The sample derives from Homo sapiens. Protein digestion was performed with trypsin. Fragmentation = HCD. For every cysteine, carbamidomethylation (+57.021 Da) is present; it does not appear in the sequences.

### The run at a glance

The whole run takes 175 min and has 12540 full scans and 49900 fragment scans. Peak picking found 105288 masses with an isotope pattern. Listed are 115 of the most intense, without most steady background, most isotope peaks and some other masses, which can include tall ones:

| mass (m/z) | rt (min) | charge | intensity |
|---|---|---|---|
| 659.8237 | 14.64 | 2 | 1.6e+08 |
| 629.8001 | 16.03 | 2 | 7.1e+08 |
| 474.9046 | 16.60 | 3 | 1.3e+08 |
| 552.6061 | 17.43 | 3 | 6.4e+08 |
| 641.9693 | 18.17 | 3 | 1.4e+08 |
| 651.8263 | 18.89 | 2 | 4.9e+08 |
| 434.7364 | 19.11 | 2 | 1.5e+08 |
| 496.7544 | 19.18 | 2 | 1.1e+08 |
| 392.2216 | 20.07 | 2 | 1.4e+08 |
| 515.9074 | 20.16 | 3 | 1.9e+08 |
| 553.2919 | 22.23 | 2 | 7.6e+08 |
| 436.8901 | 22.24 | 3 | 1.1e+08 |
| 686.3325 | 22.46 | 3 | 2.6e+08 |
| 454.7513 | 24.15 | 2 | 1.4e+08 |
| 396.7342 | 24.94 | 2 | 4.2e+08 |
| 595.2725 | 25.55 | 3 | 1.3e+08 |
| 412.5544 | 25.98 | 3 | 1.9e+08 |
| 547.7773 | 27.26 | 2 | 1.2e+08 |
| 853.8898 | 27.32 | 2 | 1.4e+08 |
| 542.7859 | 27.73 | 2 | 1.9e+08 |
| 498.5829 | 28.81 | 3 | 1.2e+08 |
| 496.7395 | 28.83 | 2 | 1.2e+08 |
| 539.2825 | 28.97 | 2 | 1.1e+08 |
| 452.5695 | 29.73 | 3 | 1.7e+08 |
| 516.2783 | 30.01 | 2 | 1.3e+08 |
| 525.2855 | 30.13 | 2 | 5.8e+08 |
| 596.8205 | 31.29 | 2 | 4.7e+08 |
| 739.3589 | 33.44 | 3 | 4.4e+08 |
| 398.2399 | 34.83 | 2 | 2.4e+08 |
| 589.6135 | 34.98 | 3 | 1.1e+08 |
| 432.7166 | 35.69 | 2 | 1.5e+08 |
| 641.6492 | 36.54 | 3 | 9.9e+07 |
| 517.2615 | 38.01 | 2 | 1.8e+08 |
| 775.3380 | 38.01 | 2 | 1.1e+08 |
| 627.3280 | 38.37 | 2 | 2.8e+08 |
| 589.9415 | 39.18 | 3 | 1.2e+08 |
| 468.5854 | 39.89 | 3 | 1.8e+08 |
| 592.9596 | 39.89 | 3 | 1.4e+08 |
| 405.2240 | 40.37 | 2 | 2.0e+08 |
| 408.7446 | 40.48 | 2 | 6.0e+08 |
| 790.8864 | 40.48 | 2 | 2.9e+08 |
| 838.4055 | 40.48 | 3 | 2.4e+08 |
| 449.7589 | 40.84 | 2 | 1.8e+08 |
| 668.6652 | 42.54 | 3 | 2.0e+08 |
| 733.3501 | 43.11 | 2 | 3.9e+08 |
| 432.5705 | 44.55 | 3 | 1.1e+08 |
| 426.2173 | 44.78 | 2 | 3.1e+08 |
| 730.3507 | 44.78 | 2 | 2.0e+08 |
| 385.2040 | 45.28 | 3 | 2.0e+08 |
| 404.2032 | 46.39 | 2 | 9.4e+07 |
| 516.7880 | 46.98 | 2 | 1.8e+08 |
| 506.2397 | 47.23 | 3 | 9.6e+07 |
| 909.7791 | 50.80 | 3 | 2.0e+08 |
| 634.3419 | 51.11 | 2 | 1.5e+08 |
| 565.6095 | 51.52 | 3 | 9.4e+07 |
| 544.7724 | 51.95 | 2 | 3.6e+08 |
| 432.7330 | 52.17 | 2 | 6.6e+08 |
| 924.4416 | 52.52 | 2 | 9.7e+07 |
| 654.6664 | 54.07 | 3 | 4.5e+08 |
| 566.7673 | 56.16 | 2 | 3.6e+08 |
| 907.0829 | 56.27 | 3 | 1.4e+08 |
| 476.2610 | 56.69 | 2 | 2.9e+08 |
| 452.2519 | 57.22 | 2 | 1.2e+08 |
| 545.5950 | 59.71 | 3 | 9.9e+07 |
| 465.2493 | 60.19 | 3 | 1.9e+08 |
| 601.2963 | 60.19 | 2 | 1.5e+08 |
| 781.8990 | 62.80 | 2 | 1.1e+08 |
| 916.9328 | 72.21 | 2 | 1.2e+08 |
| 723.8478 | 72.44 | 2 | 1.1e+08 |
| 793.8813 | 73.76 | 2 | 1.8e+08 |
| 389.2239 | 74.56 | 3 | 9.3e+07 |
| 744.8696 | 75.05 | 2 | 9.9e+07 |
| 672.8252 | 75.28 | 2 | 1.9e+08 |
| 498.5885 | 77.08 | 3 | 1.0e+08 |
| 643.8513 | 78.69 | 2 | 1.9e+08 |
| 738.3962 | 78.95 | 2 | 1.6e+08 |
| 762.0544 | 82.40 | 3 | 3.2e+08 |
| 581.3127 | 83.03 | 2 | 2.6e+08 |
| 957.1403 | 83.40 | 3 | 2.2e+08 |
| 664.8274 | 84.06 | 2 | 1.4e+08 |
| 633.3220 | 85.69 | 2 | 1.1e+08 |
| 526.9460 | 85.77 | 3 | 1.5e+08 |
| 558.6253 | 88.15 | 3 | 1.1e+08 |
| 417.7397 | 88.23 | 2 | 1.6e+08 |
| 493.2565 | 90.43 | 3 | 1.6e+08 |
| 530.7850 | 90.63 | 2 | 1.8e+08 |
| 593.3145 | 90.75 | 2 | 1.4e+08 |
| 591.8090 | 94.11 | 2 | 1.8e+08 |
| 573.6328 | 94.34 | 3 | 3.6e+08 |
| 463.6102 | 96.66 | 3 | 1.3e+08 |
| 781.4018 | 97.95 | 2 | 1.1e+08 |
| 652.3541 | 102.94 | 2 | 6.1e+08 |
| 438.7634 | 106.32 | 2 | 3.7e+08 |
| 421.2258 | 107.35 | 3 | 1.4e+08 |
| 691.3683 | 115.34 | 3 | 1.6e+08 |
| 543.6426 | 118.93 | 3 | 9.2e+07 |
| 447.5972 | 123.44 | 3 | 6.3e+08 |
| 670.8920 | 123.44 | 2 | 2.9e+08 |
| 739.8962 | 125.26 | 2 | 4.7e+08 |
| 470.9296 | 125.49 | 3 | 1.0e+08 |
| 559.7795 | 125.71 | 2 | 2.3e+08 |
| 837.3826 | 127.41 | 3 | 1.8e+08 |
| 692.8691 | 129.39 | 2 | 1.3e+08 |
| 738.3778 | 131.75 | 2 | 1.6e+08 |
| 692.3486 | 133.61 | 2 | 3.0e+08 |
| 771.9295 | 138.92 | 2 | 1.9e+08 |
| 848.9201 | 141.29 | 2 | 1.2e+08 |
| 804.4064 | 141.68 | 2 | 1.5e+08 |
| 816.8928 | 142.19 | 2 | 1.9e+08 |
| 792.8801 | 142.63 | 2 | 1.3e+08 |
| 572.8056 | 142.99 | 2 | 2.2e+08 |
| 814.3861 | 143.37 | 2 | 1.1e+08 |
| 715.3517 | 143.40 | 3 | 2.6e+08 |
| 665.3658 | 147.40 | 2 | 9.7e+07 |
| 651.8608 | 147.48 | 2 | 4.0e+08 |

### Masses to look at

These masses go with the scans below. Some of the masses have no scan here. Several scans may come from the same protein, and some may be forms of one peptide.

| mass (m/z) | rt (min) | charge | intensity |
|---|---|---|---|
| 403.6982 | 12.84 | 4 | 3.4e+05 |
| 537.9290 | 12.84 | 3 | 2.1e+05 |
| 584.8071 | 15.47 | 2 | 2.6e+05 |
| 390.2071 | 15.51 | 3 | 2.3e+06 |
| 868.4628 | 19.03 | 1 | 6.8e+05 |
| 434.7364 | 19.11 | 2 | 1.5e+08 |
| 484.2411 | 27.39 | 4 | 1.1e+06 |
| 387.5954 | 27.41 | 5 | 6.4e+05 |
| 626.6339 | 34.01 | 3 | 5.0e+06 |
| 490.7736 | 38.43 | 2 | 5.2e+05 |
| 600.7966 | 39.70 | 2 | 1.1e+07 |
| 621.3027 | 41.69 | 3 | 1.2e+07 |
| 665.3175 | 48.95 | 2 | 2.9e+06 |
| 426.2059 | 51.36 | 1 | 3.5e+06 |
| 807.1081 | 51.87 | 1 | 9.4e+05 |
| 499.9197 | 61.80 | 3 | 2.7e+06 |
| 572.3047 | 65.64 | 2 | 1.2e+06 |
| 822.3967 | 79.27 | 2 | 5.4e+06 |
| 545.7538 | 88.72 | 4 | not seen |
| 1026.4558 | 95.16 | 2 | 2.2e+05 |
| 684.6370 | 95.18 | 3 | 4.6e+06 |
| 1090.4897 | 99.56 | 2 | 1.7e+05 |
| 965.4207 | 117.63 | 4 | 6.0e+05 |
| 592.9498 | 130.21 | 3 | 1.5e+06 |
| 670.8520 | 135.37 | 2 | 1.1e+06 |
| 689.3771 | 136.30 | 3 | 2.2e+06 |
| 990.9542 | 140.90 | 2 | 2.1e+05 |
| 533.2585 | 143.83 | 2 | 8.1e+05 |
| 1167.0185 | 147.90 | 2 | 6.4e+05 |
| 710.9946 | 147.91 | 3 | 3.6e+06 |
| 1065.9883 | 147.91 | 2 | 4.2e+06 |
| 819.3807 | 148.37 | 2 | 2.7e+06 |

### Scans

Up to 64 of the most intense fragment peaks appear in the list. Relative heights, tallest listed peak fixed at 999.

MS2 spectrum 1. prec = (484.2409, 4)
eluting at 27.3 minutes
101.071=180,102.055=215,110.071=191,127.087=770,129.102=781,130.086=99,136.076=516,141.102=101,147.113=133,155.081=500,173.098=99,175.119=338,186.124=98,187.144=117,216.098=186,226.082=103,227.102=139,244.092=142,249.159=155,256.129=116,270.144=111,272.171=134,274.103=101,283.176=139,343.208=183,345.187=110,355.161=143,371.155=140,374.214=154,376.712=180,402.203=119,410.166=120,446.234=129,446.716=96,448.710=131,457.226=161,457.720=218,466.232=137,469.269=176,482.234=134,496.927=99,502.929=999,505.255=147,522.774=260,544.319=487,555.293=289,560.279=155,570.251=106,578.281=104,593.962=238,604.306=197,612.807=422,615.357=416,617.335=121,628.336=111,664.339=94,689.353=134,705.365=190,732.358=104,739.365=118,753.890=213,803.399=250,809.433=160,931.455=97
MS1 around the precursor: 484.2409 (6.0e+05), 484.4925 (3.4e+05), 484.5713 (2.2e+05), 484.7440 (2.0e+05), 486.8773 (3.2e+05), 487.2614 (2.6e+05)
Ion assignments: 175.119 is y1, 374.214 is y4, 544.319 is y6, 615.357 is y7, 376.712 is y8(2+), 809.433 is y9, 469.269 is y10(2+), 555.293 is y12(2+), 612.807 is y13(2+), 705.365 is y15(2+), 753.890 is y16(2+), 502.929 is y16(3+), 560.279 is y18(3+), 593.962 is y19(3+), 155.081 is b2, 256.129 is b3, 410.166 is b5-H2O, 127.087 is a2, 186.124 is int(GK), 274.103 is int(TGD), 283.176 is int(PGK), 371.155 is int(PTGD), 570.251 is int(PGKN[+0.9840]GD), 110.071 is imm. H
Leading candidate: GPTGDPGKN[+0.9840]GDKGHAGLAGAR, high, 98%

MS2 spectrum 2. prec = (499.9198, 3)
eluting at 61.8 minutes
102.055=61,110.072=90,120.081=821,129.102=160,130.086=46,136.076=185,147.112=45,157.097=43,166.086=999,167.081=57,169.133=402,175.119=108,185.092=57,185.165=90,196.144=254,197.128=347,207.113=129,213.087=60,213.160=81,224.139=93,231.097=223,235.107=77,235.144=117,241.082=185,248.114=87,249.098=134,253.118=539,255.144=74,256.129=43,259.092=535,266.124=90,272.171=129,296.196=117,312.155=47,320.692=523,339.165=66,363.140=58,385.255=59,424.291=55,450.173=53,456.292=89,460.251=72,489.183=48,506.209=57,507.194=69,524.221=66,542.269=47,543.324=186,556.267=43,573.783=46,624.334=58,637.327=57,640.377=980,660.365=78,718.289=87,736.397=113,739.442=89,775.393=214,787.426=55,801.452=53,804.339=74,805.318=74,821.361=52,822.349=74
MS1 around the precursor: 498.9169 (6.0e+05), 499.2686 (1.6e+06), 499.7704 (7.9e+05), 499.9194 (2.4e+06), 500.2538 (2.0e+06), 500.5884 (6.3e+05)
Ion assignments: 166.086 is y1, 253.118 is y2, 266.124 is b2, 524.221 is b5, 822.349 is b8, 573.783 is b11(2+), 235.107 is y2-H2O, 248.114 is b2-H2O, 249.098 is b2-NH3, 363.140 is b3-NH3, 450.173 is b4-NH3, 506.209 is b5-H2O, 507.194 is b5-NH3, 718.289 is b7-NH3, 804.339 is b8-H2O, 805.318 is b8-NH3, 296.196 is int(PVV), 424.291 is int(KPVV), 110.072 is imm. H, 120.081 is imm. F
Leading candidate: QHNSGPNSKPVVSF, fairly high, 90%

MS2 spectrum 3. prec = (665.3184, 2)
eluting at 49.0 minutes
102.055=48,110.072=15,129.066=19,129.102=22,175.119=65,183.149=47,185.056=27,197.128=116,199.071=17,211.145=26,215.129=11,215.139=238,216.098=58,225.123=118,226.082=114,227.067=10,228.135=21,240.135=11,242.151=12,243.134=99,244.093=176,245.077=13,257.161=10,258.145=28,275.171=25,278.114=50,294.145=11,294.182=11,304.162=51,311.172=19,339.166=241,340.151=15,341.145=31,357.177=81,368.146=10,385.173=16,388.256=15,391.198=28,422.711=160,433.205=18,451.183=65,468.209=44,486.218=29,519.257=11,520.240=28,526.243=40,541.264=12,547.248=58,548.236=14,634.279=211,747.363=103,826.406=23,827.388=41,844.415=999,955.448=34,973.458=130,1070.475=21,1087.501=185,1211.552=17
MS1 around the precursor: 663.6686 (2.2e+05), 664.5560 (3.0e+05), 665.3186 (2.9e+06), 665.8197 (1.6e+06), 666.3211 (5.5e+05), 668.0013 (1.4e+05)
Ion assignments: 175.119 is y1, 304.162 is y2, 433.205 is y3, 547.248 is y4, 634.279 is y5, 747.363 is y6, 844.415 is y7, 422.711 is y7(2+), 973.458 is y8, 1087.501 is y9, 243.134 is b2, 357.177 is b3, 486.218 is b4, 826.406 is y7-H2O, 827.388 is y7-NH3, 955.448 is y8-H2O, 1070.475 is y9-NH3, 225.123 is b2-H2O, 339.166 is b3-H2O, 340.151 is b3-NH3, 468.209 is b4-H2O, 102.055 is a1, 215.139 is a2, 183.149 is int(PL-CO), 211.145 is int(PL), 216.098 is int(NE-CO), 226.082 is int(NE-H2O), 228.135 is int(LN), 244.093 is int(NE), 341.145 is int(NEP), 541.264 is int(PLSNE)
Leading candidate: ELNEPLSNEER, high, 99%

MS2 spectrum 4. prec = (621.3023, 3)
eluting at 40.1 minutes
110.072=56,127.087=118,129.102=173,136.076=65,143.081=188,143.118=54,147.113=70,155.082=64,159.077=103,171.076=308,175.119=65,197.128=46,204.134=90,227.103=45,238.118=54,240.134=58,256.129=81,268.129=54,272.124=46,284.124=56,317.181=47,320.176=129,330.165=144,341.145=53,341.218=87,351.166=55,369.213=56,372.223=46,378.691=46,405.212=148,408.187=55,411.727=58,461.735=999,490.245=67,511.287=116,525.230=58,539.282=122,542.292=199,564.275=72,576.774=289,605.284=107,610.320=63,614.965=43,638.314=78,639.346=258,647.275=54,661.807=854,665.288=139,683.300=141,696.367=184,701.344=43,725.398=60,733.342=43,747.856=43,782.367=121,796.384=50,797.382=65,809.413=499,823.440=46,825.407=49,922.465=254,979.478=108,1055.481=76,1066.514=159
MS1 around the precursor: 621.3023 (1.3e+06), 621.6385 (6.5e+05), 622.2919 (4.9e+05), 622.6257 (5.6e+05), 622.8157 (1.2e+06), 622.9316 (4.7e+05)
Ion assignments: 147.113 is y1, 204.134 is y2, 372.223 is y4, 542.292 is y6, 639.346 is y7, 320.176 is y7(2+), 696.367 is y8, 809.413 is y9, 405.212 is y9(2+), 922.465 is y10, 461.735 is y10(2+), 979.478 is y11, 490.245 is y11(2+), 1066.514 is y12, 159.077 is b2, 256.129 is b3, 683.300 is b8, 796.384 is b9, 129.102 is y1-H2O, 238.118 is b3-H2O, 351.166 is b4-H2O, 408.187 is b5-H2O, 665.288 is b8-H2O, 127.087 is int(GP-CO), 143.081 is int(P[+15.9949]G-CO), 155.082 is int(GP), 171.076 is int(P[+15.9949]G), 227.103 is int(P[+15.9949]P[+15.9949]), 268.129 is int(GPP[+15.9949]), 284.124 is int(P[+15.9949]GP[+15.9949]), 341.145 is int(GP[+15.9949]P[+15.9949]G), 525.230 is int(PP[+15.9949]GP[+15.9949]SG)
Leading candidate: TGPP[+15.9949]GP[+15.9949]SGISGP[+15.9949]P[+15.9949]GPP[+15.9949]GPAGK, medium, 70%; alternatively something else, very low, 30%

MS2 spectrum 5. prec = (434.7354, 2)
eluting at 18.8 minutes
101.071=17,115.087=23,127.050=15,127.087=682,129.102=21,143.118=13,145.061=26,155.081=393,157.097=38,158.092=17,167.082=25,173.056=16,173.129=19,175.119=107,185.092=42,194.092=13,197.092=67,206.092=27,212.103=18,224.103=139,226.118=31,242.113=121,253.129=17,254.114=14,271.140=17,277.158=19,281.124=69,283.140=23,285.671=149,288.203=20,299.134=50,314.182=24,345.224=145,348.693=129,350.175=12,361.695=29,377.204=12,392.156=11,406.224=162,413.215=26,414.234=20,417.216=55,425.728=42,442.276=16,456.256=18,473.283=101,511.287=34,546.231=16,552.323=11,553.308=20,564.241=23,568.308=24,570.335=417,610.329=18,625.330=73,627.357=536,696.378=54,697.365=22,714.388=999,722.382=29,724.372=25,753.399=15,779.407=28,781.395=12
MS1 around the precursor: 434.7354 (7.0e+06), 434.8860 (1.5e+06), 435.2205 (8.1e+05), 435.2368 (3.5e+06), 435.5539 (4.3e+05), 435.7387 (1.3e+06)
Ion assignments: 175.119 is y1, 288.203 is y2, 345.224 is y3, 473.283 is y4, 570.335 is y5, 285.671 is y5(2+), 627.357 is y6, 314.182 is y6(2+), 714.388 is y7, 406.224 is y8(2+), 155.081 is b2, 242.113 is b3, 299.134 is b4, 158.092 is y1-NH3, 456.256 is y4-NH3, 553.308 is y5-NH3, 277.158 is y5-NH3(2+), 610.329 is y6-NH3, 696.378 is y7-H2O, 697.365 is y7-NH3, 348.693 is y7-H2O(2+), 224.103 is b3-H2O, 281.124 is b4-H2O, 564.241 is b7-NH3, 127.087 is a2, 271.140 is a4, 425.728 is precursor-H2O(2+), 127.050 is int(SG-H2O), 145.061 is int(SG), 157.097 is int(PS-CO), 167.082 is int(PS-H2O), 185.092 is int(PS), 226.118 is int(PQ), 283.140 is int(GPQ), 101.071 is imm. Q
Leading candidate: GPSGPQGIR, high, 99%

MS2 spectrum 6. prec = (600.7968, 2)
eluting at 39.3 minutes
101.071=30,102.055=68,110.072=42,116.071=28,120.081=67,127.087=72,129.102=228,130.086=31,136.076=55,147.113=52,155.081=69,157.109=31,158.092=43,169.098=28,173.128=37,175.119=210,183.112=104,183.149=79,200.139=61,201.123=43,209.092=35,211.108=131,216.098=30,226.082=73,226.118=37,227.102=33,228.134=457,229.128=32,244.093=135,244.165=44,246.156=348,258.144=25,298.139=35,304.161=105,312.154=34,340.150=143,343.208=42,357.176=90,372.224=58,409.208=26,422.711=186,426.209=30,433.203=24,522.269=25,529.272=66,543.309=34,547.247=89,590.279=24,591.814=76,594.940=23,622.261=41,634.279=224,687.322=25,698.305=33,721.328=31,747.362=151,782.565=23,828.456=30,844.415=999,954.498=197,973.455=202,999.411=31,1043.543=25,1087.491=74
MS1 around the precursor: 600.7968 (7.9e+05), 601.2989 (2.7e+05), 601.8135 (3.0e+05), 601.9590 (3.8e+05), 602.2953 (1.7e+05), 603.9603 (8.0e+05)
Compared with scan 3, this peptide measures about 129.04 Da lighter. Shared peaks include that scan's y3, y4, y5, y6, y7, y7(2+), y8 and y9. Moved by the same mass: that scan's b3 to 228.134 (b2 here), b4 to 357.176 (b3 here).
Ion assignments: 175.119 is y1, 304.161 is y2, 433.203 is y3, 547.247 is y4, 634.279 is y5, 747.362 is y6, 844.415 is y7, 422.711 is y7(2+), 973.455 is y8, 1087.491 is y9, 228.134 is b2, 357.176 is b3, 157.109 is y1-H2O, 158.092 is y1-NH3, 211.108 is b2-NH3, 340.150 is b3-NH3, 200.139 is a2, 173.128 is int(LS-CO), 183.112 is int(LS-H2O), 201.123 is int(LS), 209.092 is int(EP-H2O), 216.098 is int(NE-CO), 226.082 is int(NE-H2O), 227.102 is int(EP), 244.093 is int(NE), 102.055 is imm. E
Leading candidate: LNEPLSNEER, high, 99%

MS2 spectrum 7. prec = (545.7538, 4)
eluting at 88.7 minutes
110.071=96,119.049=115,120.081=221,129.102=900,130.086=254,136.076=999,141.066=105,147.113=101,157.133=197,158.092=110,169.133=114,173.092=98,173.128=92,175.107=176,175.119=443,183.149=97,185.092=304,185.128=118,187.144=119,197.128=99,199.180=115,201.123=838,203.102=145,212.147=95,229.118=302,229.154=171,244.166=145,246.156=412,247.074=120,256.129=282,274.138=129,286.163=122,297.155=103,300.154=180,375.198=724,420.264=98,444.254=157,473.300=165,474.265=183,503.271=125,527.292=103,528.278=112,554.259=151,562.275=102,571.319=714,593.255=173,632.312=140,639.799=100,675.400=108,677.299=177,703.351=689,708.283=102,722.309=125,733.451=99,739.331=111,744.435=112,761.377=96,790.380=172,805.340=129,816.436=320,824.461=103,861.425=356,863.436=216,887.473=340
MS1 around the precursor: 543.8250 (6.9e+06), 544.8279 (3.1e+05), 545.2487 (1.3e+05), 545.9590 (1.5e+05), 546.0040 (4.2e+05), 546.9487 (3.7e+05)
Ion assignments: 175.119 is y1, 246.156 is y2, 375.198 is y3, 474.265 is y4, 571.319 is y5, 286.163 is y5(2+), 639.799 is y11(2+), 554.259 is b4, 805.340 is b13(2+), 158.092 is y1-NH3, 722.309 is b6-NH3, 300.154 is int(VEA), 120.081 is imm. F, 136.076 is imm. Y
Leading candidate: KFYDANYDGKEYDPVEAR, fairly high, 90%

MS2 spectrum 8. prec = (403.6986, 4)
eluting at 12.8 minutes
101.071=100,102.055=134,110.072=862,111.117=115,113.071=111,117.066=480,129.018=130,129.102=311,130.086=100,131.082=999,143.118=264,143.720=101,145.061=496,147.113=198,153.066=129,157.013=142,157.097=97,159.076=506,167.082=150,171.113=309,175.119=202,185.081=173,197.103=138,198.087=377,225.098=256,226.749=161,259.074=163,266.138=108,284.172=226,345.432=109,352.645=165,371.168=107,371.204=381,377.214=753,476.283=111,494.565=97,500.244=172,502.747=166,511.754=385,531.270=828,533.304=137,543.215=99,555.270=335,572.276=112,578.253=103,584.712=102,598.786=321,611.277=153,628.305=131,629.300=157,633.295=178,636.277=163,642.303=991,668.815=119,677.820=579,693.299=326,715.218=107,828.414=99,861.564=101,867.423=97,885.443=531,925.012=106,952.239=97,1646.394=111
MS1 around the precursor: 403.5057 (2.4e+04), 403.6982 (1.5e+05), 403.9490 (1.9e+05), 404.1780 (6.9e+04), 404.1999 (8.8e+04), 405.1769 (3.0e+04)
Ion assignments: 147.113 is y1, 284.172 is y2, 371.204 is y3, 500.244 is y4, 628.305 is y5, 828.414 is y7, 885.443 is y8, 511.754 is y9(2+), 555.270 is y10(2+), 598.786 is y11(2+), 642.303 is y12(2+), 677.820 is y13(2+), 171.113 is b2, 129.102 is y1-H2O, 130.086 is y1-NH3, 611.277 is y5-NH3, 502.747 is y9-H2O(2+), 633.295 is y12-H2O(2+), 668.815 is y13-H2O(2+), 143.118 is a2, 117.066 is int(GS-CO), 131.082 is int(SA-CO), 145.061 is int(GS), 159.076 is int(SA), 197.103 is int(SH-CO), 225.098 is int(SH), 101.071 is imm. Q, 102.055 is imm. E, 110.072 is imm. H
Leading candidate: LGSASSSHGSIQESHK, high, 99%

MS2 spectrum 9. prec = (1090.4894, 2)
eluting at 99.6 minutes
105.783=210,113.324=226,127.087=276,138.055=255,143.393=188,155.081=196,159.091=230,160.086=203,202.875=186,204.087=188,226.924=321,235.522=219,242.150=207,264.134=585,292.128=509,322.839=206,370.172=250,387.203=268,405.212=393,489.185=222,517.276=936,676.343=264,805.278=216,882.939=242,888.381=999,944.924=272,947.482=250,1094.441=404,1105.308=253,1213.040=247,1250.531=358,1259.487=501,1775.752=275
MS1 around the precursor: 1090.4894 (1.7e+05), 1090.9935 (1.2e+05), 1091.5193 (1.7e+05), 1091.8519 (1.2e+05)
Ion assignments: 517.276 is y4, 1094.441 is y10, 1250.531 is y12, 1775.752 is y17, 888.381 is y17(2+), 944.924 is y18(2+), 292.128 is b2, 405.212 is b3, 387.203 is b3-H2O, 264.134 is a2, 127.087 is int(PG-CO), 155.081 is int(PG), 159.091 is imm. W
Leading candidate: QYLPGNEQGVACSGSDPSWK, fairly high, 90%

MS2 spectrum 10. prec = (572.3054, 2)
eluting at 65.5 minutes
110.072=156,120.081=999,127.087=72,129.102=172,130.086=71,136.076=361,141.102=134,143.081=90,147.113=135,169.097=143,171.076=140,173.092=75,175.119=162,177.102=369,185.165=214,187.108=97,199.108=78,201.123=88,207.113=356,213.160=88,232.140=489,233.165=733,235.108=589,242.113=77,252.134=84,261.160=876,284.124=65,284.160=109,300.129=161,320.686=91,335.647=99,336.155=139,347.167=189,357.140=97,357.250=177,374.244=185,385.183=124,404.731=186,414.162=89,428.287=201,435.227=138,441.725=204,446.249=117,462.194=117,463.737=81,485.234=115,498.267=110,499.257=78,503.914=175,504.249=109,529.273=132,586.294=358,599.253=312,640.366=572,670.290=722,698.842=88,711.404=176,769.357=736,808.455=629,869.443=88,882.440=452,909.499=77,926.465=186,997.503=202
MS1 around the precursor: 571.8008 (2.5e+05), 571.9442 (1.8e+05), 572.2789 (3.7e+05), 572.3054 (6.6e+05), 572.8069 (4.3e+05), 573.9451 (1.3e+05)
Ion assignments: 147.113 is y1, 357.250 is y3, 428.287 is y4, 640.366 is y6, 320.686 is y6(2+), 711.404 is y7, 808.455 is y8, 404.731 is y8(2+), 909.499 is y9, 235.108 is b2, 336.155 is b3, 504.249 is b5, 997.503 is b10, 129.102 is y1-H2O, 130.086 is y1-NH3, 446.249 is y9-H2O(2+), 769.357 is b8-H2O, 207.113 is a2, 284.124 is int(APD), 136.076 is imm. Y
Leading candidate: YATPAPDAPLK, high, 98%
Probable second peptide in the scan: FLIVAHDDGR (2+, m/z 571.80): 175.119 is y1, 232.140 is y2, 261.160 is b2, 347.167 is y3, 374.244 is b3, 462.194 is y4, 599.253 is y5, 670.290 is y6, 882.440 is y8

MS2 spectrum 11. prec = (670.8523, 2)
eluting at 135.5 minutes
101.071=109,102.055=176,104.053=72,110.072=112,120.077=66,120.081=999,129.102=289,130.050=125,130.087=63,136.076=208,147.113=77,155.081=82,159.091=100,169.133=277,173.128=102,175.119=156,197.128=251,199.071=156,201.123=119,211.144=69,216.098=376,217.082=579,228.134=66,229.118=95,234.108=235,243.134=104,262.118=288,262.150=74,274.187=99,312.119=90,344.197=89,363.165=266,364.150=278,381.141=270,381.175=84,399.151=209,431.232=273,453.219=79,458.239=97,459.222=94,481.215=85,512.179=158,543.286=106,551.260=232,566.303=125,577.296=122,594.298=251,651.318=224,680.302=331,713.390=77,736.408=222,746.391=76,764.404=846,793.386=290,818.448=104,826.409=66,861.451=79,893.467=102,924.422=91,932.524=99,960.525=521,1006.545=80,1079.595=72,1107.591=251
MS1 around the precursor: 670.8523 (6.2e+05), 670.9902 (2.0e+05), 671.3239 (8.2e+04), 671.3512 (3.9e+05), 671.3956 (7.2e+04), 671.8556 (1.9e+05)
Ion assignments: 234.108 is y2, 381.175 is y3, 577.296 is y5, 481.215 is b5, 594.298 is b6, 651.318 is b7, 764.404 is b8, 861.451 is b9, 431.232 is b9(2+), 960.525 is b10, 1107.591 is b11, 102.055 is y1-H2O, 216.098 is y2-H2O, 217.082 is y2-NH3, 363.165 is y3-H2O, 364.150 is y3-NH3, 746.391 is b8-H2O, 453.219 is a5, 566.303 is a6, 736.408 is a8, 932.524 is a10, 1079.595 is a11, 169.133 is int(PV-CO), 197.128 is int(PV), 211.144 is int(LP), 262.118 is int(FN), 344.197 is int(PVF), 458.239 is int(PVFN), 101.071 is imm. Q, 110.072 is imm. H, 120.081 is imm. F
Leading candidate: GGQTHLGLPVFNT, high, 99%

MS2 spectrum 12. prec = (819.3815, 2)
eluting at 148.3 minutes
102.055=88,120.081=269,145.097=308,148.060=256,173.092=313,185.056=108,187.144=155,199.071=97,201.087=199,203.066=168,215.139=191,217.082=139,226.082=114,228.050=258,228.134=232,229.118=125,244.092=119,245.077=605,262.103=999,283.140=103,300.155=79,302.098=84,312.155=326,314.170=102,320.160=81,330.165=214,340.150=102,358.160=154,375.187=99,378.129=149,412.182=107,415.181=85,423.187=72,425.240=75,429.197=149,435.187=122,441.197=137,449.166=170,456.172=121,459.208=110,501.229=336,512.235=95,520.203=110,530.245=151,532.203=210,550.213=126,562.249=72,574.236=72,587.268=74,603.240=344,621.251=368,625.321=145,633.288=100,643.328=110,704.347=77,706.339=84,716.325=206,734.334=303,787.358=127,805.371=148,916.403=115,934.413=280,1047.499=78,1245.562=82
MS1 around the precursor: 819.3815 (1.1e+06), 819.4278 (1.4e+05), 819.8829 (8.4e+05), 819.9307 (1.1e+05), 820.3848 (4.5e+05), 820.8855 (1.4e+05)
Ion assignments: 148.060 is y1, 262.103 is y2, 375.187 is y3, 704.347 is y6, 173.092 is b2, 320.160 is b3, 435.187 is b4, 550.213 is b5, 621.251 is b6, 734.334 is b7, 805.371 is b8, 934.413 is b9, 1047.499 is b10, 244.092 is y2-H2O, 245.077 is y2-NH3, 358.160 is y3-NH3, 459.208 is y4-NH3, 574.236 is y5-NH3, 532.203 is b5-H2O, 603.240 is b6-H2O, 716.325 is b7-H2O, 787.358 is b8-H2O, 916.403 is b9-H2O, 1245.562 is b12-H2O, 145.097 is a2, 706.339 is a7, 187.144 is int(TL-CO), 199.071 is int(DT-H2O), 201.087 is int(AE), 215.139 is int(TL), 217.082 is int(DT), 228.134 is int(LN), 229.118 is int(LD), 300.155 is int(DAI), 302.098 is int(DDA), 312.155 is int(LDT-H2O), 314.170 is int(IAE), 330.165 is int(LDT), 378.129 is int(FDD), 415.181 is int(DDAI), 429.197 is int(AELD), 449.166 is int(AFDD), 102.055 is imm. E, 120.081 is imm. F
Leading candidate: TAFDDAIAELDTLNE, high, 99%

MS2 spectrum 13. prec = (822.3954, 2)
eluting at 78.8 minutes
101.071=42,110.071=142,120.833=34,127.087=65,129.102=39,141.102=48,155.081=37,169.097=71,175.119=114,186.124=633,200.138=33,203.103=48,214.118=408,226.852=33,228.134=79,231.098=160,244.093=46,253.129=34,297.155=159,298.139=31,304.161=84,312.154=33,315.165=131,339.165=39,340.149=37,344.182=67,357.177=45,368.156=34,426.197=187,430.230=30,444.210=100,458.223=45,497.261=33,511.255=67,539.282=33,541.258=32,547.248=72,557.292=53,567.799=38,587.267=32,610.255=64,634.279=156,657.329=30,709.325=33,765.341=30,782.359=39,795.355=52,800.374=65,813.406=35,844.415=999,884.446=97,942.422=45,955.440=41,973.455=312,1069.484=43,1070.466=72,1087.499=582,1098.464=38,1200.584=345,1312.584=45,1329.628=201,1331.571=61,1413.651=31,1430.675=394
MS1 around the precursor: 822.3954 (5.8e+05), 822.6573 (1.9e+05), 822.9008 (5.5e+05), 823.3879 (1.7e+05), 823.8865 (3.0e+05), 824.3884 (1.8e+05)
Compared with scan 3, this peptide measures about 314.15 Da heavier. The peaks in common include that scan's y1, y2, y4, y5, y7, y8 and y9. Shifted by that mass: that scan's b2 to 557.292 (b5 here), b4 to 800.374 (b7 here).
Ion assignments: 175.119 is y1, 304.161 is y2, 547.248 is y4, 634.279 is y5, 844.415 is y7, 973.455 is y8, 1087.499 is y9, 1200.584 is y10, 1329.628 is y11, 1430.675 is y12, 214.118 is b2, 315.165 is b3, 444.210 is b4, 557.292 is b5, 800.374 is b7, 955.440 is y8-H2O, 1069.484 is y9-H2O, 1070.466 is y9-NH3, 1413.651 is y12-NH3, 297.155 is b3-H2O, 298.139 is b3-NH3, 426.197 is b4-H2O, 539.282 is b5-H2O, 782.359 is b7-H2O, 186.124 is a2, 200.138 is int(LN-CO), 203.103 is int(TE-CO), 228.134 is int(LN), 231.098 is int(TE), 244.093 is int(NE), 339.165 is int(ELN-H2O), 344.182 is int(TEL), 357.177 is int(ELN), 458.223 is int(TELN), 541.258 is int(PLSNE)
Leading candidate: NVTELNEPLSNEER, high, 99%

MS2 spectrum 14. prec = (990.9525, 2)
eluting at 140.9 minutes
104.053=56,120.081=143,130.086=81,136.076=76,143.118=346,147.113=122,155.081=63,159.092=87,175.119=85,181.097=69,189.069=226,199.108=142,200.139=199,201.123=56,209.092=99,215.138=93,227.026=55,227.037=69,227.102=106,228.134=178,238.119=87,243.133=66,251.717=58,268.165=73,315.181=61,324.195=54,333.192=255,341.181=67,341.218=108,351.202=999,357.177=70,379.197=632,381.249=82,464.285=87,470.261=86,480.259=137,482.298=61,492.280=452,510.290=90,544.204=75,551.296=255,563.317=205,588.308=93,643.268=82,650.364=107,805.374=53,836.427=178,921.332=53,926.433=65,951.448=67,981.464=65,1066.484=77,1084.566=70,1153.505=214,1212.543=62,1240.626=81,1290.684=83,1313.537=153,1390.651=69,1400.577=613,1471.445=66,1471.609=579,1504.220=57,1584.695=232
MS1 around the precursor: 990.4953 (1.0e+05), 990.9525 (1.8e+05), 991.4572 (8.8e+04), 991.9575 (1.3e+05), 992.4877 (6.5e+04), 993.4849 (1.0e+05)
Ion assignments: 147.113 is y1, 333.192 is y2, 480.259 is y3, 551.296 is y4, 650.364 is y5, 836.427 is y7, 951.448 is y8, 1066.484 is y9, 1153.505 is y10, 1313.537 is y11, 1400.577 is y12, 1471.609 is y13, 1584.695 is y14, 926.433 is y17(2+), 227.102 is b2, 510.290 is b5, 130.086 is y1-NH3, 315.181 is y2-H2O, 209.092 is b2-H2O, 379.197 is b4-H2O, 492.280 is b5-H2O, 563.317 is b6-H2O, 199.108 is a2, 482.298 is a5, 155.081 is int(PG), 268.165 is int(PGL), 357.177 is int(GEVA), 381.249 is int(PGLL), 120.081 is imm. F, 159.092 is imm. W
Leading candidate: EPGLLASCSDDGEVAFWK, high, 99%

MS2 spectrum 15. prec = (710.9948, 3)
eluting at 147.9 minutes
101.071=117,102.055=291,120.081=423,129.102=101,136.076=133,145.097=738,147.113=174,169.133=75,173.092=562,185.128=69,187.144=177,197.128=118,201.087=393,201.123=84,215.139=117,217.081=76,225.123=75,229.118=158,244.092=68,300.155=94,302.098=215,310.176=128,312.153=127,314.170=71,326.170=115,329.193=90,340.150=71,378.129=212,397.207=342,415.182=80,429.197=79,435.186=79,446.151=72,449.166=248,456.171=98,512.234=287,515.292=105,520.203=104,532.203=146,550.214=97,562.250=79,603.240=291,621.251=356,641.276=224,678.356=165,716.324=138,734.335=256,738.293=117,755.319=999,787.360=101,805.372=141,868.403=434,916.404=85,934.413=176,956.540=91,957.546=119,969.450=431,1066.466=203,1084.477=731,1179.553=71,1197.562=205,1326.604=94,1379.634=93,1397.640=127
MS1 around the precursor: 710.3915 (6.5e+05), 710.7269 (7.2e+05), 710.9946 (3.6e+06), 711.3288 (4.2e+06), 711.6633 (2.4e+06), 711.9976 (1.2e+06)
Against scan 12, the neutral mass is about 493.21 Da heavier. The peaks in common include scan 12's b2, b4, b5, b6, b7, b8 and b9. Moved by the same mass: that scan's y1 to 641.276 (y5 here), y2 to 755.319 (y6 here), y3 to 868.403 (y7 here), y6 to 1197.562 (y10 here).
Ion assignments: 147.113 is y1, 310.176 is y2, 397.207 is y3, 512.234 is y4, 641.276 is y5, 755.319 is y6, 868.403 is y7, 969.450 is y8, 1084.477 is y9, 1197.562 is y10, 1326.604 is y11, 1397.640 is y12, 173.092 is b2, 435.186 is b4, 550.214 is b5, 621.251 is b6, 734.335 is b7, 805.372 is b8, 934.413 is b9, 129.102 is y1-H2O, 738.293 is y6-NH3, 1066.466 is y9-H2O, 1179.553 is y10-H2O, 1379.634 is y12-H2O, 532.203 is b5-H2O, 603.240 is b6-H2O, 716.324 is b7-H2O, 787.360 is b8-H2O, 916.404 is b9-H2O, 145.097 is a2, 185.128 is int(AI), 187.144 is int(TL-CO), 197.128 is int(TL-H2O), 201.087 is int(AE), 215.139 is int(TL), 217.081 is int(DT), 244.092 is int(NE), 300.155 is int(DAI), 302.098 is int(DDA), 314.170 is int(IAE), 378.129 is int(FDD), 415.182 is int(DDAI), 429.197 is int(AELD), 446.151 is int(NEDS), 449.166 is int(AFDD), 102.055 is imm. E, 120.081 is imm. F, 136.076 is imm. Y
Leading candidate: TAFDDAIAELDTLNEDSYK, high, 99%
Probable second peptide in the scan: DLEKPFLLPVEAVYSVPGR (3+, m/z 710.39): 229.118 is b2, 329.193 is y3, 515.292 is y5, 678.356 is y6, 956.540 is b8

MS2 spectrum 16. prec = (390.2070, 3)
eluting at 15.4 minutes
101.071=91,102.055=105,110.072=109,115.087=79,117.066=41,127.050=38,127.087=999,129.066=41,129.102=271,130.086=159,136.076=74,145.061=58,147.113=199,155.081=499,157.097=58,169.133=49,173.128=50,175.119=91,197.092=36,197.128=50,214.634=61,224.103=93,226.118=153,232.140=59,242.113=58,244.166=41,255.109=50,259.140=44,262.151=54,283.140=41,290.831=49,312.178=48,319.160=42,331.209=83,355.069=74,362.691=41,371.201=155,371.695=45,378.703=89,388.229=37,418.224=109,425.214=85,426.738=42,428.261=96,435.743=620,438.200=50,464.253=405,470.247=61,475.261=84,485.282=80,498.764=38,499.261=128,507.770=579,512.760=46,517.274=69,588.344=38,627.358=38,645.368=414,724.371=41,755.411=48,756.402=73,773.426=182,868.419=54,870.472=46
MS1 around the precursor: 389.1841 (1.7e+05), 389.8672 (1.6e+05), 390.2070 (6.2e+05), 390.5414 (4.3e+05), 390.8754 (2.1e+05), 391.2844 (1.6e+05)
Relative to scan 5, the neutral mass is about 300.14 Da heavier. Recurring here: that scan's b2 and b3. Shifted by that mass: scan 5's y1 to 475.261 (y4 here), y2 to 588.344 (y5 here), y3 to 645.368 (y6 here), y4 to 773.426 (y7 here), y5 to 870.472 (y8 here).
Ion assignments: 147.113 is y1, 319.160 is y3, 475.261 is y4, 588.344 is y5, 645.368 is y6, 773.426 is y7, 870.472 is y8, 435.743 is y8(2+), 464.253 is y9(2+), 507.770 is y10(2+), 371.201 is y11(3+), 155.081 is b2, 242.113 is b3, 129.102 is y1-H2O, 130.086 is y1-NH3, 627.358 is y6-H2O, 755.411 is y7-H2O, 756.402 is y7-NH3, 378.703 is y7-NH3(2+), 426.738 is y8-H2O(2+), 498.764 is y10-H2O(2+), 499.261 is y10-NH3(2+), 224.103 is b3-H2O, 127.087 is a2, 117.066 is int(SG-CO), 127.050 is int(SG-H2O), 145.061 is int(SG), 226.118 is int(PQ), 283.140 is int(GPQ), 101.071 is imm. Q
Leading candidate: GPSGPQGIRGDK, high, 99%

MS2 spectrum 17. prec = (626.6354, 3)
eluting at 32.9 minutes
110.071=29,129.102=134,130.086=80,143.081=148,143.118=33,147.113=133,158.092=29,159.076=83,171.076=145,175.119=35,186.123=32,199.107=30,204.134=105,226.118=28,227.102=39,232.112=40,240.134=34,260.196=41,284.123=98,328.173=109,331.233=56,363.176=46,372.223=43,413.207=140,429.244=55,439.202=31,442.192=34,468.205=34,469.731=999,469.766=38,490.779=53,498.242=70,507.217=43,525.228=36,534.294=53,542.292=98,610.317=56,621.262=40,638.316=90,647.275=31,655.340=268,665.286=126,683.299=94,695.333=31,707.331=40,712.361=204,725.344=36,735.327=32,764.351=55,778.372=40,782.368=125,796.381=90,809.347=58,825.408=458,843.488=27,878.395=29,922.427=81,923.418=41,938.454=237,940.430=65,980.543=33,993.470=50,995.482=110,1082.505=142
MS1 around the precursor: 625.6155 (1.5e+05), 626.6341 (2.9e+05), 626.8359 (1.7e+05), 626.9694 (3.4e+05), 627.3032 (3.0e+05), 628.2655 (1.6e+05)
Ion assignments: 147.113 is y1, 204.134 is y2, 372.223 is y4, 429.244 is y5, 542.292 is y6, 655.340 is y7, 328.173 is y7(2+), 712.361 is y8, 825.408 is y9, 413.207 is y9(2+), 938.454 is y10, 469.731 is y10(2+), 995.482 is y11, 498.242 is y11(2+), 1082.505 is y12, 159.076 is b2, 442.192 is b5, 683.299 is b8, 796.381 is b9, 940.430 is b11, 129.102 is y1-H2O, 130.086 is y1-NH3, 186.123 is y2-H2O, 638.316 is y7-NH3, 695.333 is y8-NH3, 665.286 is b8-H2O, 778.372 is b9-H2O, 922.427 is b11-H2O, 143.081 is int(GP[+15.9949]-CO), 171.076 is int(GP[+15.9949]), 199.107 is int(P[+15.9949]P[+15.9949]-CO), 226.118 is int(GPA), 227.102 is int(P[+15.9949]P[+15.9949]), 284.123 is int(GP[+15.9949]P[+15.9949]), 468.205 is int(P[+15.9949]P[+15.9949]GPS), 525.228 is int(P[+15.9949]P[+15.9949]GPSG)
Leading candidate: TGP[+15.9949]P[+15.9949]GPSGISGP[+15.9949]P[+15.9949]GP[+15.9949]P[+15.9949]GPAGK, medium, 65%; alternatively TGPP[+15.9949]GP[+15.9949]SGISGP[+15.9949]P[+15.9949]GP[+15.9949]P[+15.9949]GPAGK, very low, 5%; alternatively something else, very low, 30%

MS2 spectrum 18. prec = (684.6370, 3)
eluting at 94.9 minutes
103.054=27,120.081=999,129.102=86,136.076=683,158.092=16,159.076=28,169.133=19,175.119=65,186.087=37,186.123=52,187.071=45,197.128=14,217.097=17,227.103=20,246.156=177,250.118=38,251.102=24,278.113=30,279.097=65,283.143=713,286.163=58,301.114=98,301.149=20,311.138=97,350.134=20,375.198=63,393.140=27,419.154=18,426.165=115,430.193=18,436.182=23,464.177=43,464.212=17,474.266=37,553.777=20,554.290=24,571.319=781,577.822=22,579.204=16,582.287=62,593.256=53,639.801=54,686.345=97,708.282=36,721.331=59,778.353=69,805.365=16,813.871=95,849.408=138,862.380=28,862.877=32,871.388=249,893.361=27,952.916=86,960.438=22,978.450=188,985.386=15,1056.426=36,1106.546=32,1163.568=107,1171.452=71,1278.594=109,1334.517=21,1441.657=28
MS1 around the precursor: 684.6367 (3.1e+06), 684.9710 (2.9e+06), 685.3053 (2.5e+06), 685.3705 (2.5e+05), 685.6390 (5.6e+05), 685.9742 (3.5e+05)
Compared with scan 7, the neutral mass is about 128.10 Da lighter. Recurring here: scan 7's y1, y2, y3, y4, y5, y5(2+) and y11(2+). Moved by the same mass: scan 7's b4 to 426.165 (b3 here).
Ion assignments: 175.119 is y1, 246.156 is y2, 375.198 is y3, 474.266 is y4, 571.319 is y5, 286.163 is y5(2+), 686.345 is y6, 849.408 is y7, 978.450 is y8, 1106.546 is y9, 553.777 is y9(2+), 1163.568 is y10, 582.287 is y10(2+), 1278.594 is y11, 639.801 is y11(2+), 1441.657 is y12, 721.331 is y12(2+), 778.353 is y13(2+), 813.871 is y14(2+), 871.388 is y15(2+), 952.916 is y16(2+), 311.138 is b2, 426.165 is b3, 158.092 is y1-NH3, 554.290 is y5-NH3, 960.438 is y8-H2O, 805.365 is y14-NH3(2+), 862.380 is y15-H2O(2+), 862.877 is y15-NH3(2+), 283.143 is a2, 159.076 is int(DA-CO), 169.133 is int(PV-CO), 186.087 is int(AN), 186.123 is int(GK), 187.071 is int(DA), 197.128 is int(PV), 250.118 is int(NY-CO), 251.102 is int(YD-CO), 278.113 is int(NY), 279.097 is int(YD), 301.114 is int(DAN), 301.149 is int(DGK), 350.134 is int(YDA), 393.140 is int(NYD), 430.193 is int(DGKE), 464.177 is int(YDAN), 464.212 is int(YDGK), 120.081 is imm. F, 136.076 is imm. Y
Leading candidate: FYDANYDGKEYDPVEAR, high, 99%

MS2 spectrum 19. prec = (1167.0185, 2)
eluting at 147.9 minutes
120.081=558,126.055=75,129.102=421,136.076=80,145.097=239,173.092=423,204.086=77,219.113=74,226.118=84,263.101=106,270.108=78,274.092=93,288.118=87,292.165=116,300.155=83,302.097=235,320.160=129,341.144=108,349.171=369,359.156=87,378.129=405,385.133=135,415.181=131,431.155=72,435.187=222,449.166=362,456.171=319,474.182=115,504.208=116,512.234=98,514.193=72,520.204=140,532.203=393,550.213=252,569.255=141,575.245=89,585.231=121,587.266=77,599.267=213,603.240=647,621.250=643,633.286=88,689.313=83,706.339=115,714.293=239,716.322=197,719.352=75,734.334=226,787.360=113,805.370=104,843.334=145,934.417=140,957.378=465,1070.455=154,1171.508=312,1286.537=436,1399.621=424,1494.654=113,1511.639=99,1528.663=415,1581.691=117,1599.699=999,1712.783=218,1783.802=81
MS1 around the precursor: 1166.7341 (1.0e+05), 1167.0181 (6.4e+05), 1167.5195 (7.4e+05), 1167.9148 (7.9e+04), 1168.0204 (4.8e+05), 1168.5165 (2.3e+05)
Relative to scan 15, this peptide measures about 202.06 Da heavier. Recurring here: that scan's b2, b4, b5, b6, b7, b8 and b9. Moved by the same mass: that scan's y1 to 349.171 (y3 here), y2 to 512.234 (y4 here), y3 to 599.267 (y5 here), y4 to 714.293 (y6 here), y5 to 843.334 (y7 here).
Ion assignments: 349.171 is y3, 512.234 is y4, 599.267 is y5, 714.293 is y6, 843.334 is y7, 957.378 is y8, 1070.455 is y9, 1171.508 is y10, 1286.537 is y11, 1399.621 is y12, 1528.663 is y13, 1599.699 is y14, 1712.783 is y15, 173.092 is b2, 320.160 is b3, 435.187 is b4, 550.213 is b5, 621.250 is b6, 734.334 is b7, 805.370 is b8, 934.417 is b9, 1511.639 is y13-NH3, 1581.691 is y14-H2O, 532.203 is b5-H2O, 603.240 is b6-H2O, 716.322 is b7-H2O, 787.360 is b8-H2O, 145.097 is a2, 292.165 is a3, 706.339 is a7, 219.113 is int(AF), 263.101 is int(FD), 300.155 is int(DAI), 302.097 is int(DDA), 378.129 is int(FDD), 415.181 is int(DDAI), 449.166 is int(AFDD), 120.081 is imm. F, 136.076 is imm. Y
Leading candidate: TAFDDAIAELDTLNEDSYKDS, high, 99%

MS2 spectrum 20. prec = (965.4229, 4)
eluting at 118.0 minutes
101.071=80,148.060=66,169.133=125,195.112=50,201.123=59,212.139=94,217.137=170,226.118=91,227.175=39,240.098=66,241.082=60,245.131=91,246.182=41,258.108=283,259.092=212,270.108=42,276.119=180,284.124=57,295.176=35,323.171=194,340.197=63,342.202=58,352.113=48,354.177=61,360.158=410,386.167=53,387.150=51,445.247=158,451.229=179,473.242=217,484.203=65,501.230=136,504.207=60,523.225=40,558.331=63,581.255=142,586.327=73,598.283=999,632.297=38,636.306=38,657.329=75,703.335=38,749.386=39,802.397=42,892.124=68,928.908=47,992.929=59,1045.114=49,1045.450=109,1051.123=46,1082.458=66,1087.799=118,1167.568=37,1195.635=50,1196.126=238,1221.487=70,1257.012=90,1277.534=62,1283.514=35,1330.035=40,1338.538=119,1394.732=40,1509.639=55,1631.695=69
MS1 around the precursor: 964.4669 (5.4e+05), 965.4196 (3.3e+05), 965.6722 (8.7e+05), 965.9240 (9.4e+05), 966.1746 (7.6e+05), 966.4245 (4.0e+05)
Ion assignments: 148.060 is y1, 276.119 is y2, 501.230 is y4, 598.283 is y5, 245.131 is b2, 360.158 is b3, 473.242 is b4, 586.327 is b5, 749.386 is b6, 992.929 is b17(2+), 1045.114 is b27(3+), 1087.799 is b28(3+), 258.108 is y2-H2O, 259.092 is y2-NH3, 386.167 is y3-H2O, 387.150 is y3-NH3, 484.203 is y4-NH3, 581.255 is y5-NH3, 1631.695 is y14-NH3, 928.908 is y16-H2O(2+), 217.137 is a2, 445.247 is a4, 558.331 is a5, 195.112 is int(PP), 226.118 is int(QP), 227.175 is int(IL), 323.171 is int(QPP), 342.202 is int(DIL), 354.177 is int(QQP), 451.229 is int(QQPP), 523.225 is int(HEQQ), 101.071 is imm. Q, 1045.450 is b27(3+) M+1
Leading candidate: LMDILYASEEHEGHTEEPEAEEQAHEQQPPQQE, fairly high, 90%

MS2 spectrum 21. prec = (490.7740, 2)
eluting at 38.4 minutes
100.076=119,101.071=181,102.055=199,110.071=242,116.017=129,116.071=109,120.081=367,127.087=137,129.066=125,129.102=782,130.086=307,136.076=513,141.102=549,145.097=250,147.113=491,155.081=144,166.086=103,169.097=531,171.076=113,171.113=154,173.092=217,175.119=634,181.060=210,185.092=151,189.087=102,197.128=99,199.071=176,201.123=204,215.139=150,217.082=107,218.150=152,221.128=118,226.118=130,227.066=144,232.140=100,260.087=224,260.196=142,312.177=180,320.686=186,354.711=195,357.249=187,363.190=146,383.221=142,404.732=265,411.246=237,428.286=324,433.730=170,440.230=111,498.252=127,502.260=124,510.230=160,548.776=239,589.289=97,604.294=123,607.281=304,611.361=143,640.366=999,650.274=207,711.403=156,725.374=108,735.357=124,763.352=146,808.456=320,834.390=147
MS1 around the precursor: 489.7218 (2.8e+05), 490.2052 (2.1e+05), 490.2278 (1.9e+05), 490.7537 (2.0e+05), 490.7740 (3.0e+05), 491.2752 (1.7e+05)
Compared with scan 10, this peptide measures about 163.06 Da lighter. Shared peaks include scan 10's y1, y3, y4, y6, y6(2+), y7, y8 and y8(2+). Shifted by that mass: scan 10's b3 to 173.092 (b2 here).
Ion assignments: 147.113 is y1, 260.196 is y2, 357.249 is y3, 428.286 is y4, 640.366 is y6, 320.686 is y6(2+), 711.403 is y7, 808.456 is y8, 404.732 is y8(2+), 173.092 is b2, 129.102 is y1-H2O, 130.086 is y1-NH3, 312.177 is y6-NH3(2+), 155.081 is b2-H2O, 145.097 is a2
Leading candidate: ATPAPDAPLK, high, 99%

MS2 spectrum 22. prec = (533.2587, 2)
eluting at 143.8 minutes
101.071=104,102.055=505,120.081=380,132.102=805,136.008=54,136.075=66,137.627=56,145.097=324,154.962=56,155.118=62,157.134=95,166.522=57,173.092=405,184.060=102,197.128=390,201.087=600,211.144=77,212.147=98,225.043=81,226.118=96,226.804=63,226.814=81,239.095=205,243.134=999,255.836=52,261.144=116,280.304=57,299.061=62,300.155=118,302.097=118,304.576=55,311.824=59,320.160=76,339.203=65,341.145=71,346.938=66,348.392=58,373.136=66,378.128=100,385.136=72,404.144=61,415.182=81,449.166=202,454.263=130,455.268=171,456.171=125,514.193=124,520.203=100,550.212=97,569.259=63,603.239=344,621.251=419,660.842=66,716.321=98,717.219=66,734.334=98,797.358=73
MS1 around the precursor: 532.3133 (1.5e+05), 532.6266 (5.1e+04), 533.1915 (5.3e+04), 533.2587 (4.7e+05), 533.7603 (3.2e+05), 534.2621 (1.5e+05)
Relative to scan 12, this peptide measures about 572.25 Da lighter. Recurring here: that scan's b2, b3, b5, b6 and b7. Shifted by that mass: scan 12's y6 to 132.102 (y1 here).
Ion assignments: 132.102 is y1, 261.144 is y2, 173.092 is b2, 320.160 is b3, 550.212 is b5, 621.251 is b6, 734.334 is b7, 243.134 is y2-H2O, 603.239 is b6-H2O, 716.321 is b7-H2O, 145.097 is a2, 201.087 is int(AE), 300.155 is int(DAI), 302.097 is int(DDA), 378.128 is int(FDD), 415.182 is int(DDAI), 449.166 is int(AFDD), 102.055 is imm. E, 120.081 is imm. F
Leading candidate: TAFDDAIAEL, high, 99%

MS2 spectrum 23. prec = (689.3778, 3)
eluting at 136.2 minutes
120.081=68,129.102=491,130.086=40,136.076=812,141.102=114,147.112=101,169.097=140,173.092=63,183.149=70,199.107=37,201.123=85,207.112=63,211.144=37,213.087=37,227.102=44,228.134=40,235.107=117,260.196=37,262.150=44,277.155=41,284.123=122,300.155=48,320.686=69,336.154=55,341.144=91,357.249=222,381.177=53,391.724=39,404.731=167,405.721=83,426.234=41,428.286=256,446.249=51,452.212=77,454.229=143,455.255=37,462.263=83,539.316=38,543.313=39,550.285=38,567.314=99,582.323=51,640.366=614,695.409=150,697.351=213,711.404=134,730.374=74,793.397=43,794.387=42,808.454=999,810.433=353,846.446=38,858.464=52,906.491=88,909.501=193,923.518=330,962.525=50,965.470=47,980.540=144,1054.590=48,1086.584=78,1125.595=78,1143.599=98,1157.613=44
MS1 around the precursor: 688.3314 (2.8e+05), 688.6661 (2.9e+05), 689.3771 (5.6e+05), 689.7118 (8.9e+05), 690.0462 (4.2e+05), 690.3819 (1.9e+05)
Relative to scan 10, the neutral mass is about 922.52 Da heavier. Recurring here: that scan's y3, y4, y6, y6(2+), y7, y8, y8(2+) and y9. Shifted by that mass: scan 10's b2 to 1157.613 (b10 here).
Ion assignments: 147.112 is y1, 260.196 is y2, 357.249 is y3, 428.286 is y4, 543.313 is y5, 640.366 is y6, 320.686 is y6(2+), 711.404 is y7, 808.454 is y8, 404.731 is y8(2+), 909.501 is y9, 455.255 is y9(2+), 980.540 is y10, 1143.599 is y11, 697.351 is b6, 810.433 is b7, 405.721 is b7(2+), 923.518 is b8, 462.263 is b8(2+), 1086.584 is b9, 1157.613 is b10, 129.102 is y1-H2O, 130.086 is y1-NH3, 446.249 is y9-H2O(2+), 962.525 is y10-H2O, 1125.595 is y11-H2O, 906.491 is b8-NH3, 201.123 is a2, 141.102 is int(PA-CO), 169.097 is int(PA), 173.092 is int(AT), 183.149 is int(PL-CO), 199.107 is int(TP), 207.112 is int(YA-CO), 211.144 is int(PL), 213.087 is int(PD), 227.102 is int(PE), 228.134 is int(NL), 235.107 is int(YA), 277.155 is int(LY), 284.123 is int(APD), 336.154 is int(YAT), 341.144 is int(PEN), 381.177 is int(PAPD), 452.212 is int(PAPDA), 454.229 is int(PENL), 567.314 is int(PENLL), 730.374 is int(PENLLY), 136.076 is imm. Y
Leading candidate: DLKPENLLYATPAPDAPLK, high, 99%

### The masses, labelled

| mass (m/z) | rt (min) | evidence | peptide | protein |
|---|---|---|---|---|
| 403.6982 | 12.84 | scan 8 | LGSASSSHGSIQESHK | CAMK4 |
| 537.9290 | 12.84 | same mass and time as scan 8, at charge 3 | LGSASSSHGSIQESHK | CAMK4 |
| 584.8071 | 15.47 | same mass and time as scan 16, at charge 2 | GPSGPQGIRGDK | COL1A2 |
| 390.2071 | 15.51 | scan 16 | GPSGPQGIRGDK | COL1A2 |
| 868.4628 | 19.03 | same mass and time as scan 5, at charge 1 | GPSGPQGIR | COL1A2 |
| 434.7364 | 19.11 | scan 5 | GPSGPQGIR | COL1A2 |
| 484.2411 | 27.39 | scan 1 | GPTGDPGKN[+0.9840]GDKGHAGLAGAR | COL1A2 |
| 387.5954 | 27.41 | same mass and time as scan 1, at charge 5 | GPTGDPGKN[+0.9840]GDKGHAGLAGAR | COL1A2 |
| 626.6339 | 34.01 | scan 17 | TGP[+15.9949]P[+15.9949]GPSGISGP[+15.9949]P[+15.9949]GP[+15.9949]P[+15.9949]GPAGK (uncertain) | COL1A2, if the peptide is right |
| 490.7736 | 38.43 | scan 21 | ATPAPDAPLK | CAMK4 |
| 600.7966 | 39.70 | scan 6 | LNEPLSNEER | YWHAG |
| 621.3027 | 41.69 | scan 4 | TGPP[+15.9949]GP[+15.9949]SGISGP[+15.9949]P[+15.9949]GPP[+15.9949]GPAGK (uncertain) | COL1A2, if the peptide is right |
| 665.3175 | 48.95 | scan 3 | ELNEPLSNEER | YWHAG |
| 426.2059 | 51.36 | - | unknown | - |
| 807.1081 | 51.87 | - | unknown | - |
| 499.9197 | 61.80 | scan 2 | QHNSGPNSKPVVSF | SUCLG1 |
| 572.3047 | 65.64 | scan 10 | YATPAPDAPLK | CAMK4 |
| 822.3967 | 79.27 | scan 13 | NVTELNEPLSNEER | YWHAG |
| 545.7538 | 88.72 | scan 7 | KFYDANYDGKEYDPVEAR | MAPRE2 |
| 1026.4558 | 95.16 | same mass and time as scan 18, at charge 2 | FYDANYDGKEYDPVEAR | MAPRE2 |
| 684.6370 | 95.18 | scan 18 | FYDANYDGKEYDPVEAR | MAPRE2 |
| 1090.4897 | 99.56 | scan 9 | QYLPGNEQGVACSGSDPSWK | CIAO1 |
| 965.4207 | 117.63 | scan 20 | LMDILYASEEHEGHTEEPEAEEQAHEQQPPQQE | MAPRE2 |
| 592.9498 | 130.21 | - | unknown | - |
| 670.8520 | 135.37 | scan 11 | GGQTHLGLPVFNT | SUCLG1 |
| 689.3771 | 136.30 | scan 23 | DLKPENLLYATPAPDAPLK | CAMK4 |
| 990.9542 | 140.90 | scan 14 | EPGLLASCSDDGEVAFWK | CIAO1 |
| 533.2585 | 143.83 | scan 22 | TAFDDAIAEL | YWHAG |
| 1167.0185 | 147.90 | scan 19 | TAFDDAIAELDTLNEDSYKDS | YWHAG |
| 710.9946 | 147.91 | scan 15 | TAFDDAIAELDTLNEDSYK | YWHAG |
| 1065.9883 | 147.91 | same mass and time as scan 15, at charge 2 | TAFDDAIAELDTLNEDSYK | YWHAG |
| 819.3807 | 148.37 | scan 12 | TAFDDAIAELDTLNE | YWHAG |

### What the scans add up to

- Scans 1, 5 and 16: 3 peptides of Collagen alpha-2(I) chain (COL1A2, P08123). These scans cover residues 499-519 and 997-1008 of its 1366 residues. Scans 4 and 17 may belong here too.
- Scans 2 and 11: 2 peptides of Succinate--CoA ligase [ADP/GDP-forming] subunit alpha, mitochondrial (SUCLG1, P53597). These scans cover residues 91-103 and 272-285 of its 346 residues.
- Scans 3, 6, 12, 13, 15, 19 and 22: 7 peptides of 14-3-3 protein gamma (YWHAG, P61981). These scans cover residues 29-42 and 199-219 of its 247 residues.
- Scans 7, 18 and 20: 3 peptides of Microtubule-associated protein RP/EB family member 2 (MAPRE2, Q15555). These scans cover residues 156-173 and 293-325 of its 327 residues.
- Scans 8, 10, 21 and 23: 4 peptides of Calcium/calmodulin-dependent protein kinase type IV (CAMK4, Q16566). These scans cover residues 164-182 and 339-354 of its 473 residues.
- Scans 9 and 14: 2 peptides of Probable cytosolic iron-sulfur protein assembly protein CIAO1 (CIAO1, O76071). These scans cover residues 223-242 and 315-332 of its 339 residues.